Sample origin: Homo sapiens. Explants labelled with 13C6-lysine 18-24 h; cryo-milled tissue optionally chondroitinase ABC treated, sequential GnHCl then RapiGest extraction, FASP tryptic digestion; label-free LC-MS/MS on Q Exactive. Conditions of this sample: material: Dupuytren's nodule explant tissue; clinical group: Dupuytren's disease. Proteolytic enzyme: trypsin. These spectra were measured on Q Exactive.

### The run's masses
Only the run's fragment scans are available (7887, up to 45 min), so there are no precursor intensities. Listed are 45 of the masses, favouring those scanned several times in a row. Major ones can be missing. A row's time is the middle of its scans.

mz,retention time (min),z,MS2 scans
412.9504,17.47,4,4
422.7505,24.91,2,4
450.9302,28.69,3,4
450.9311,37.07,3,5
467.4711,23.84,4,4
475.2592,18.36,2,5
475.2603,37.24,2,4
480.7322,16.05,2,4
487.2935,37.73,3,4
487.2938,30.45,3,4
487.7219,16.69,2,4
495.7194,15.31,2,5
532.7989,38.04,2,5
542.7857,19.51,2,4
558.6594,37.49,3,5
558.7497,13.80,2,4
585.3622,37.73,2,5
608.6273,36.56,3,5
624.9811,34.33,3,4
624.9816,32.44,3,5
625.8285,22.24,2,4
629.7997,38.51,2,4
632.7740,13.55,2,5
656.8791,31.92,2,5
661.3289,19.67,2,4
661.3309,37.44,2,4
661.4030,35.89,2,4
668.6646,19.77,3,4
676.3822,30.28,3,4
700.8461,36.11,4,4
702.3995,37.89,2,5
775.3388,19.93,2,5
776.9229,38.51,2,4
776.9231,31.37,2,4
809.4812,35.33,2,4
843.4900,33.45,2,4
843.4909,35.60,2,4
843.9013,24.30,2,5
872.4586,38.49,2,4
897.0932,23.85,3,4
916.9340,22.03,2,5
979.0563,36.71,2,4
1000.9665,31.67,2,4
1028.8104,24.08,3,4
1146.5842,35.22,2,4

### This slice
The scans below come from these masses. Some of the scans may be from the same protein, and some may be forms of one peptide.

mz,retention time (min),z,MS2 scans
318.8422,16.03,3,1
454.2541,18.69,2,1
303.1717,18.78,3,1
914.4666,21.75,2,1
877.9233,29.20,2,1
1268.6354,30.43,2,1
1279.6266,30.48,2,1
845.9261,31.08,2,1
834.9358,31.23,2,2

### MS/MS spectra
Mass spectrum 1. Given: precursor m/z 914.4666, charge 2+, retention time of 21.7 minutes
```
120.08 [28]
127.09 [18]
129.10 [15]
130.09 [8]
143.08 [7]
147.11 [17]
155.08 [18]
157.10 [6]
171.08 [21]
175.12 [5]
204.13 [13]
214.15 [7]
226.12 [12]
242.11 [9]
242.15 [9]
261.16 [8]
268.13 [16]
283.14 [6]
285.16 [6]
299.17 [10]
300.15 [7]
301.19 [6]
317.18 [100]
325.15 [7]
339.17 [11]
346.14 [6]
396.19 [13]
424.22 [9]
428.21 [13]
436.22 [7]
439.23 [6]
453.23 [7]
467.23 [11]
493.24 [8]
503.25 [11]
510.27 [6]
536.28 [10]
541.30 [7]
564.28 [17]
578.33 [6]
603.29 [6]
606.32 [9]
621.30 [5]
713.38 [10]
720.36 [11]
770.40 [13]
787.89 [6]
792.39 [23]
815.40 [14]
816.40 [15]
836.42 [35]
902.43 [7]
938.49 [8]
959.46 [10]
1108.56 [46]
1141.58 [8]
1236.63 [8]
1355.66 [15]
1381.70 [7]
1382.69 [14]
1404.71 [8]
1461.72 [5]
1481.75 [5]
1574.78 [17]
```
Peak assignments: 127.09 (internal-GP-CO) | 129.10 (a_2) | 130.09 (y_1-NH3) | 143.08 (internal-P[+15.9949]G-CO) | 147.11 (y_1) | 155.08 (internal-GP) | 157.10 (b_2) | 171.08 (internal-P[+15.9949]G) | 204.13 (y_2) | 226.12 (internal-GPA) | 242.11 (internal-GAP[+15.9949]) | 268.13 (internal-GPP[+15.9949]) | 283.14 (internal-GPAG) | 299.17 (y_3-H2O) | 300.15 (y_3-NH3) | 317.18 (y_3) | 325.15 (internal-GPP[+15.9949]G) | 339.17 (internal-P[+15.9949]GPA) | 396.19 (internal-P[+15.9949]GPAG) | 424.22 (b_5) | 428.21 (y_4-H2O) | 436.22 (internal-PP[+15.9949]GPA) | 467.23 (internal-P[+15.9949]GPAGA) | 493.24 (internal-PP[+15.9949]GPAG) | 503.25 (y_5) | 713.38 (y_7) | 720.36 (b_9) | 770.40 (y_8) | 787.89 (y_18^2) | 815.40 (b_10-H2O) | 816.40 (b_10-H2O iso1) | 836.42 (y_19^2) | 938.49 (y_10) | 1108.56 (y_12) | 1236.63 (y_14) | 1404.71 (y_16) | 1461.72 (y_17) | 1574.78 (y_18)
Putative peptide: VGPP[+15.9949]GPAGAP[+15.9949]GPAGPLGEP[+15.9949]GK (prob. 75%); or anything else (prob. 25%)

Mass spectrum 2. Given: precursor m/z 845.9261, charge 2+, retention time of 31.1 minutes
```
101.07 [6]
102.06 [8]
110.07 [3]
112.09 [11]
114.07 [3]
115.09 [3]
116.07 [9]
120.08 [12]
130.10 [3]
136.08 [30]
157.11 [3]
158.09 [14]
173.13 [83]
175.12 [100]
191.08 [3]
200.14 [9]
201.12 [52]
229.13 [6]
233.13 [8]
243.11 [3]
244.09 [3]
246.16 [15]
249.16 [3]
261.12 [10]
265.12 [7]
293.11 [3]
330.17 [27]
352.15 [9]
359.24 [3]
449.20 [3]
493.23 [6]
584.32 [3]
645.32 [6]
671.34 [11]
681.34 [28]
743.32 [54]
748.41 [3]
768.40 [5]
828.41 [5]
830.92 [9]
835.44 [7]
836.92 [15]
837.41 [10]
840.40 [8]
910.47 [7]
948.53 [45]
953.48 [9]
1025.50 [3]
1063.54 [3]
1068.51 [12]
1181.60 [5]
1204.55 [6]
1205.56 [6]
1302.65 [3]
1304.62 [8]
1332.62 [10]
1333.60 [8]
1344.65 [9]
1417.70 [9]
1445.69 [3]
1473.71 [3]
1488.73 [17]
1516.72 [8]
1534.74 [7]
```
Peak assignments: no ion series assigned
Putative peptide: unassigned

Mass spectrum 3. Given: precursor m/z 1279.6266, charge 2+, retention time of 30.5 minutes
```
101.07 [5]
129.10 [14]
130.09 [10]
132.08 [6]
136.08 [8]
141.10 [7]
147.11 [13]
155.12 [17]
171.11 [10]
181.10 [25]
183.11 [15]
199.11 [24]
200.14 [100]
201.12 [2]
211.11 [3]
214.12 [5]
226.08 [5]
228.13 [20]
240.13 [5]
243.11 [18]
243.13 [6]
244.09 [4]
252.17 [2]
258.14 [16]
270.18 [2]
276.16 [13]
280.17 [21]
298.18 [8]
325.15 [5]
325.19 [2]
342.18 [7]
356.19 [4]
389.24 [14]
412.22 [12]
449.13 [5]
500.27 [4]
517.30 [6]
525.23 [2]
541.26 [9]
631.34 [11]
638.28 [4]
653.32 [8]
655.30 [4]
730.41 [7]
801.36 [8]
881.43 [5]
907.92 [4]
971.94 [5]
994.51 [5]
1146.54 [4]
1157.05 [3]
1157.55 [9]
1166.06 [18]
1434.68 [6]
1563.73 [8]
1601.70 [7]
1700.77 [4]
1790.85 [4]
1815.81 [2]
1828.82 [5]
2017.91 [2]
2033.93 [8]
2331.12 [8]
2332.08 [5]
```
Peak assignments: 101.07 (immonium Q) | 129.10 (y_1-H2O) | 130.09 (y_1-NH3) | 136.08 (immonium Y) | 147.11 (y_1) | 171.11 (internal-PT-CO) | 181.10 (internal-PT-H2O) | 183.11 (internal-TV-H2O) | 199.11 (internal-PT) | 200.14 (a_2) | 201.12 (internal-TV) | 211.11 (b_2-NH3) | 214.12 (internal-VN) | 226.08 (internal-NE-H2O) | 228.13 (b_2) | 243.11 (internal-NQ) | 243.13 (internal-LE) | 244.09 (internal-NE) | 258.14 (y_2-H2O) | 276.16 (y_2) | 280.17 (internal-PTV-H2O) | 298.18 (internal-PTV) | 325.19 (b_3) | 342.18 (internal-VNQ) | 356.19 (internal-NQL) | 389.24 (y_3) | 412.22 (internal-PTVN) | 500.27 (y_4-NH3) | 517.30 (y_4) | 541.26 (internal-PTVNE) | 631.34 (y_5) | 655.30 (internal-PTVNEN) | 730.41 (y_6) | 881.43 (y_7) | 994.51 (y_8) | 1157.05 (y_19-H2O^2) | 1157.55 (y_19-NH3^2) | 1166.06 (y_19^2) | 1434.68 (y_11) | 1563.73 (y_12) | 1790.85 (y_14) | 1828.82 (b_15) | 2033.93 (y_16) | 2331.12 (y_19)
Putative peptide: NIPTVNENLENYYLEVNQLEK plus a sodium ion in place of a proton (+21.982 Da), site not determined (prob. 90%)

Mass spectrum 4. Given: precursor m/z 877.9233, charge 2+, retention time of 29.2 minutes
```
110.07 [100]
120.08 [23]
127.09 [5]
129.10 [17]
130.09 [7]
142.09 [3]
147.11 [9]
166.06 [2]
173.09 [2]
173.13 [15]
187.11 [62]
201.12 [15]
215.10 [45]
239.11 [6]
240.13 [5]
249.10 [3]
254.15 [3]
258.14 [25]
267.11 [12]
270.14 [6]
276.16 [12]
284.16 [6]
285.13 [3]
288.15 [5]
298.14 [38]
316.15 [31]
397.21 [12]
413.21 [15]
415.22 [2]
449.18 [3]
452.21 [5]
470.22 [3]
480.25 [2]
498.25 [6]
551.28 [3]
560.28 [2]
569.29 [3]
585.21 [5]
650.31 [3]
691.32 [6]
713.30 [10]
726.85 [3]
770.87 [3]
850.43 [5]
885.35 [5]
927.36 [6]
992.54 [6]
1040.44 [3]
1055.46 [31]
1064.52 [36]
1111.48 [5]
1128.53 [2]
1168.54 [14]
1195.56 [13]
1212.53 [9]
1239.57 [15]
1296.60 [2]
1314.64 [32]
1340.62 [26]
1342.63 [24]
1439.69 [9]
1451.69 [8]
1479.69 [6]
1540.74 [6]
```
Peak assignments: 110.07 (immonium H) | 120.08 (immonium F) | 129.10 (y_1-H2O) | 130.09 (y_1-NH3) | 147.11 (y_1) | 173.09 (internal-TA) | 173.13 (internal-VT-CO) | 187.11 (a_2) | 201.12 (internal-VT) | 215.10 (b_2) | 239.11 (internal-HE-CO) | 249.10 (internal-HE-H2O) | 258.14 (y_2-H2O) | 267.11 (internal-HE) | 276.16 (y_2) | 285.13 (internal-FH) | 288.15 (a_3) | 298.14 (b_3-H2O) | 316.15 (b_3) | 397.21 (b_4-H2O) | 413.21 (y_3) | 415.22 (b_4) | 498.25 (b_5-H2O) | 560.28 (y_4) | 569.29 (b_6-H2O) | 691.32 (y_5) | 770.87 (y_14^2) | 885.35 (y_7) | 1055.46 (y_9) | 1064.52 (b_11) | 1168.54 (y_10) | 1195.56 (b_12) | 1239.57 (y_11) | 1314.64 (a_13) | 1340.62 (y_12) | 1342.63 (b_13) | 1439.69 (y_13) | 1451.69 (a_14) | 1479.69 (b_14) | 1540.74 (y_14)
Putative peptide: DVTVTAIGIGDMFHEK with a sodium ion in place of a proton (+21.982 Da); the site is not settled (prob. 90%)

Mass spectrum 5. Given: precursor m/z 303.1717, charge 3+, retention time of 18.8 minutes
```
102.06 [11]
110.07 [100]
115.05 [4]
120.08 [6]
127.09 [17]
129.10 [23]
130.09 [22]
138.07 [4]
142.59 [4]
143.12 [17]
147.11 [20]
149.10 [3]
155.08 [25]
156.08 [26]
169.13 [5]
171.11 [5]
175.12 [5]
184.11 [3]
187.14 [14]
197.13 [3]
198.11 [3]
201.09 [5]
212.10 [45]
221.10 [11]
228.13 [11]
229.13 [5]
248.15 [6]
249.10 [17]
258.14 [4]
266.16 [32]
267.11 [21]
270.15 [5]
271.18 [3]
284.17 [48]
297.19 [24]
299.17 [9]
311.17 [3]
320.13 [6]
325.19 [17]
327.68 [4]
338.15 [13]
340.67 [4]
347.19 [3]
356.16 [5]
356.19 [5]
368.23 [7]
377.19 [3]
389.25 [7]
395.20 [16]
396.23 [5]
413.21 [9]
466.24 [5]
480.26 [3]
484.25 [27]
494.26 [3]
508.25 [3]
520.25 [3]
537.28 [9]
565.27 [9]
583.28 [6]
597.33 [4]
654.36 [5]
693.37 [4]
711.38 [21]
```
Peak assignments: 102.06 (immonium E) | 110.07 (immonium H) | 115.05 (internal-GG) | 127.09 (internal-PG-CO) | 129.10 (y_1-H2O) | 130.09 (y_1-NH3) | 142.59 (y_2^2) | 143.12 (internal-GL-CO) | 147.11 (y_1) | 155.08 (internal-PG) | 169.13 (a_2) | 171.11 (internal-GL) | 197.13 (b_2) | 198.11 (y_3-H2O^2) | 201.09 (internal-AE) | 212.10 (internal-PGG) | 228.13 (internal-GGL) | 249.10 (internal-EH-H2O) | 266.16 (y_2-H2O) | 267.11 (internal-EH) | 270.15 (y_8^3) | 284.17 (y_2) | 299.17 (y_5^2) | 311.17 (b_4) | 320.13 (internal-AEH-H2O) | 325.19 (internal-PGGL) | 327.68 (y_6^2) | 338.15 (internal-AEH) | 356.19 (y_7^2) | 395.20 (y_3-H2O) | 396.23 (internal-PGGLA) | 413.21 (y_3) | 466.24 (y_4-H2O) | 484.25 (y_4) | 597.33 (y_5) | 654.36 (y_6) | 693.37 (y_7-H2O) | 711.38 (y_7)
Putative peptide: VPGGLAEHK (prob. 99%)

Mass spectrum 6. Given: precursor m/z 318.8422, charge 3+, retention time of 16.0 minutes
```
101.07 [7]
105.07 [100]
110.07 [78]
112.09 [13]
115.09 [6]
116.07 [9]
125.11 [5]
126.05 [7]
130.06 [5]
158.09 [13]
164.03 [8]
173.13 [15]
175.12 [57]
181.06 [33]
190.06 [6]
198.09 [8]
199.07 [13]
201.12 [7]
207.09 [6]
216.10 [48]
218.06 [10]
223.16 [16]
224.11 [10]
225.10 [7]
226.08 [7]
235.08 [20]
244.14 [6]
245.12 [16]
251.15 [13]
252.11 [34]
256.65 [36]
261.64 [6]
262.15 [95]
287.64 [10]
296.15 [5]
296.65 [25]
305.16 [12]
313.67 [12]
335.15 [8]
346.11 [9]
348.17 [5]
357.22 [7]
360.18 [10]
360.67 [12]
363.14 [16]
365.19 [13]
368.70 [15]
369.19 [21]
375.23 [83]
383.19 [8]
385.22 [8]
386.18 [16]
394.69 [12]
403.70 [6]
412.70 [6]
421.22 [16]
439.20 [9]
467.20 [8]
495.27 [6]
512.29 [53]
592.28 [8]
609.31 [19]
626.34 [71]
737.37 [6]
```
Peak assignments: 101.07 (immonium Q) | 110.07 (immonium H) | 112.09 (immonium R-NH3) | 158.09 (y_1-NH3) | 173.13 (a_2) | 175.12 (y_1) | 198.09 (internal-SQ-H2O) | 201.12 (b_2) | 216.10 (internal-SQ) | 223.16 (internal-HI-CO) | 224.11 (internal-NH-CO) | 244.14 (y_2-H2O) | 245.12 (y_2-NH3) | 251.15 (internal-HI) | 252.11 (internal-NH) | 256.65 (y_4^2) | 262.15 (y_2) | 305.16 (y_5-NH3^2) | 313.67 (y_5^2) | 357.22 (y_3-H2O) | 365.19 (internal-NHI) | 368.70 (y_6-H2O^2) | 369.19 (y_6-NH3^2) | 375.23 (y_3) | 412.70 (y_7-NH3^2) | 421.22 (y_7^2) | 467.20 (internal-SQNH) | 495.27 (y_4-NH3) | 512.29 (y_4) | 609.31 (y_5-NH3) | 626.34 (y_5) | 737.37 (y_6-NH3)
Putative peptide: LSQNHISR (prob. 99%)

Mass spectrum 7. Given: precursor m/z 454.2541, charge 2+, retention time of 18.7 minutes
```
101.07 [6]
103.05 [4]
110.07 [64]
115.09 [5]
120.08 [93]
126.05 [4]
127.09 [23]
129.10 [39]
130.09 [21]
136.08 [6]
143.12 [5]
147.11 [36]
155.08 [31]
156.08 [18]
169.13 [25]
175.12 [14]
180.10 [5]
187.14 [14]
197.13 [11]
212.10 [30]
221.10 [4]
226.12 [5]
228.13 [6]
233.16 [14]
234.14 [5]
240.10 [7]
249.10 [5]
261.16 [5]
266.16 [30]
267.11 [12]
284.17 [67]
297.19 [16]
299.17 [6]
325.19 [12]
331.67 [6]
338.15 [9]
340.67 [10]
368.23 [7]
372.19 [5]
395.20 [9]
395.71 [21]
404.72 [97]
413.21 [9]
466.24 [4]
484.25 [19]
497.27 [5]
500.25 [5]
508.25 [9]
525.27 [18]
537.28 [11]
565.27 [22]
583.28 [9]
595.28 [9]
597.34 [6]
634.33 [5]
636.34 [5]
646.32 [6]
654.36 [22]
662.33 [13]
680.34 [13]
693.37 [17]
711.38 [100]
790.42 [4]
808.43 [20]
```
Same neutral mass as scan 5, in a different charge state and at about the same time. Shared peaks include scan 5's y_1, y_2, y_3, y_4, y_5, y_5^2, y_6 and y_7.
Peak assignments: 110.07 (immonium H) | 127.09 (internal-PG-CO) | 129.10 (y_1-H2O) | 130.09 (y_1-NH3) | 147.11 (y_1) | 155.08 (internal-PG) | 169.13 (a_2) | 197.13 (b_2) | 212.10 (internal-PGG) | 228.13 (internal-GGL) | 249.10 (internal-EH-H2O) | 266.16 (y_2-H2O) | 267.11 (internal-EH) | 284.17 (y_2) | 299.17 (y_5^2) | 325.19 (internal-PGGL) | 338.15 (internal-AEH) | 395.20 (y_3-H2O) | 395.71 (y_8-H2O^2) | 404.72 (y_8^2) | 413.21 (y_3) | 466.24 (y_4-H2O) | 484.25 (y_4) | 525.27 (internal-PGGLAE) | 597.34 (y_5) | 636.34 (y_6-H2O) | 654.36 (y_6) | 693.37 (y_7-H2O) | 711.38 (y_7) | 790.42 (y_8-H2O) | 808.43 (y_8)
Putative peptide: VPGGLAEHK (prob. 99%)

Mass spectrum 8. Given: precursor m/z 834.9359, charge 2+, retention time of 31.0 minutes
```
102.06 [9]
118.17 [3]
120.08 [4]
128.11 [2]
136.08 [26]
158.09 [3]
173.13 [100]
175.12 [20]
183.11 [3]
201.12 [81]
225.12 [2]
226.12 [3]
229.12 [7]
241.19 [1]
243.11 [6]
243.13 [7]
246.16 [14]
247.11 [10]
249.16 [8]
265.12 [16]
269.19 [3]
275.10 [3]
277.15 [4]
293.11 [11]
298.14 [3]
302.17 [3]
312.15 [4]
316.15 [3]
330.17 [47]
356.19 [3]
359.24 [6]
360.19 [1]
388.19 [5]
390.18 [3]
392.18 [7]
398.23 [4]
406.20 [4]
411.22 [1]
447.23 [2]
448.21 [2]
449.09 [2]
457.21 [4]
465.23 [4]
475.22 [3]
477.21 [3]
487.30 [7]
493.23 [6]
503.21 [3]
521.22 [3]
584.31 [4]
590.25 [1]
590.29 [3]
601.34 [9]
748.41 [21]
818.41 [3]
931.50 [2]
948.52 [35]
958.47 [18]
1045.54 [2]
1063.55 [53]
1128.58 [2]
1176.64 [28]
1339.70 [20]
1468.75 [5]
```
Peak assignments: 102.06 (immonium E) | 120.08 (immonium F) | 136.08 (immonium Y) | 158.09 (y_1-NH3) | 173.13 (a_2) | 175.12 (y_1) | 183.11 (b_2-H2O) | 201.12 (b_2) | 225.12 (internal-LE-H2O) | 229.12 (internal-LD) | 243.11 (internal-NQ) | 243.13 (internal-LE) | 246.16 (y_2) | 249.16 (internal-YL-CO) | 265.12 (internal-EY-CO) | 275.10 (internal-EY-H2O) | 277.15 (internal-YL) | 293.11 (internal-EY) | 298.14 (internal-DLS-H2O) | 302.17 (a_3) | 312.15 (b_3-H2O) | 316.15 (internal-DLS) | 330.17 (b_3) | 356.19 (internal-NQI) | 359.24 (y_3) | 388.19 (internal-LEY-H2O) | 390.18 (internal-FNQ) | 392.18 (internal-YLD) | 406.20 (internal-LEY) | 465.23 (a_4) | 475.22 (b_4-H2O) | 477.21 (internal-SFNQ) | 487.30 (y_4) | 493.23 (b_4) | 521.22 (internal-EYLD) | 584.31 (y_5-NH3) | 601.34 (y_5) | 748.41 (y_6) | 818.41 (y_7-NH3) | 931.50 (y_8-NH3) | 948.52 (y_8) | 1045.54 (y_9-H2O) | 1063.55 (y_9) | 1176.64 (y_10) | 1339.70 (y_11) | 1468.75 (y_12)
Putative peptide: SLEYLDLSFNQIAR (prob. 99%)

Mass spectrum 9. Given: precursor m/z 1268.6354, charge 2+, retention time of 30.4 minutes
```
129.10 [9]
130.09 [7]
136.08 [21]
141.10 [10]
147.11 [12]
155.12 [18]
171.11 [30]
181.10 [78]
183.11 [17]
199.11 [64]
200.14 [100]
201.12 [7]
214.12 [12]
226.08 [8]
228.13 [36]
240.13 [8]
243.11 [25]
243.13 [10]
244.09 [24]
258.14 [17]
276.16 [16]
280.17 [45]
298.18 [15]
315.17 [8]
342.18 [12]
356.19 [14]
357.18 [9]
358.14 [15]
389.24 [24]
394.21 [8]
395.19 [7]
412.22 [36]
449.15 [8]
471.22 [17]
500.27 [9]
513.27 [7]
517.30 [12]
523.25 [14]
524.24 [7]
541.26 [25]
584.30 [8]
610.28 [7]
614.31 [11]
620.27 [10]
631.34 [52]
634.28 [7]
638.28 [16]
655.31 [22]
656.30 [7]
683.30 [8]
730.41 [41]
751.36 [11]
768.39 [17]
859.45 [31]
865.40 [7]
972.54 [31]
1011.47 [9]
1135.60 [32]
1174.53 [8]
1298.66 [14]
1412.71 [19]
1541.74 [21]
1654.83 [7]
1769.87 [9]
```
Compared with scan 3, the neutral mass is about 21.98 Da lighter. Recurring here: that scan's b_2, y_1, y_2, y_3, y_4, y_5 and y_6. Shifted by that mass: that scan's y_7 to 859.45, y_8 to 972.54, y_11 to 1412.71, y_12 to 1541.74.
Peak assignments: 129.10 (y_1-H2O) | 130.09 (y_1-NH3) | 136.08 (immonium Y) | 147.11 (y_1) | 171.11 (internal-PT-CO) | 181.10 (internal-PT-H2O) | 183.11 (internal-TV-H2O) | 199.11 (internal-PT) | 200.14 (a_2) | 201.12 (internal-TV) | 214.12 (internal-VN) | 226.08 (internal-NE-H2O) | 228.13 (b_2) | 243.11 (internal-NQ) | 243.13 (internal-LE) | 244.09 (internal-NE) | 258.14 (y_2-H2O) | 276.16 (y_2) | 280.17 (internal-PTV-H2O) | 298.18 (internal-PTV) | 315.17 (internal-TVN) | 342.18 (internal-VNQ) | 356.19 (internal-NQL) | 357.18 (internal-ENL) | 358.14 (internal-NEN) | 389.24 (y_3) | 412.22 (internal-PTVN) | 471.22 (internal-NENL) | 500.27 (y_4-NH3) | 517.30 (y_4) | 541.26 (internal-PTVNE) | 614.31 (y_5-NH3) | 631.34 (y_5) | 655.31 (internal-PTVNEN) | 730.41 (y_6) | 751.36 (b_7-NH3) | 768.39 (b_7) | 859.45 (y_7) | 865.40 (b_8-NH3) | 972.54 (y_8) | 1135.60 (y_9) | 1298.66 (y_10) | 1412.71 (y_11) | 1541.74 (y_12) | 1654.83 (y_13)
Putative peptide: NIPTVNENLENYYLEVNQLEK (prob. 99%)

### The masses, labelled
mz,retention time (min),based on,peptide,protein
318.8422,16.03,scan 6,LSQNHISR,PRELP
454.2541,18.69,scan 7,VPGGLAEHK,DCN
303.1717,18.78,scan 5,VPGGLAEHK,DCN
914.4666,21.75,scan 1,VGPP[+15.9949]GPAGAP[+15.9949]GPAGPLGEP[+15.9949]GK (uncertain),"COL5A2, if the peptide is right"
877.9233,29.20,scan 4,"DVTVTAIGIGDMFHEK plus a sodium ion in place of a proton (+21.982 Da), site not determined",COL6A2
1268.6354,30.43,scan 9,NIPTVNENLENYYLEVNQLEK,LUM
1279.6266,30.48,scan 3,NIPTVNENLENYYLEVNQLEK + a sodium ion in place of a proton (+21.982 Da) (site open),LUM
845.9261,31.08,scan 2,no label,-
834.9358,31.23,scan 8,SLEYLDLSFNQIAR,LUM

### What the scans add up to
- Scans 3, 8 and 9: 2 peptides of Lumican (LUM, P51884). These scans cover residues 185-198 and 268-288 of its 338 residues.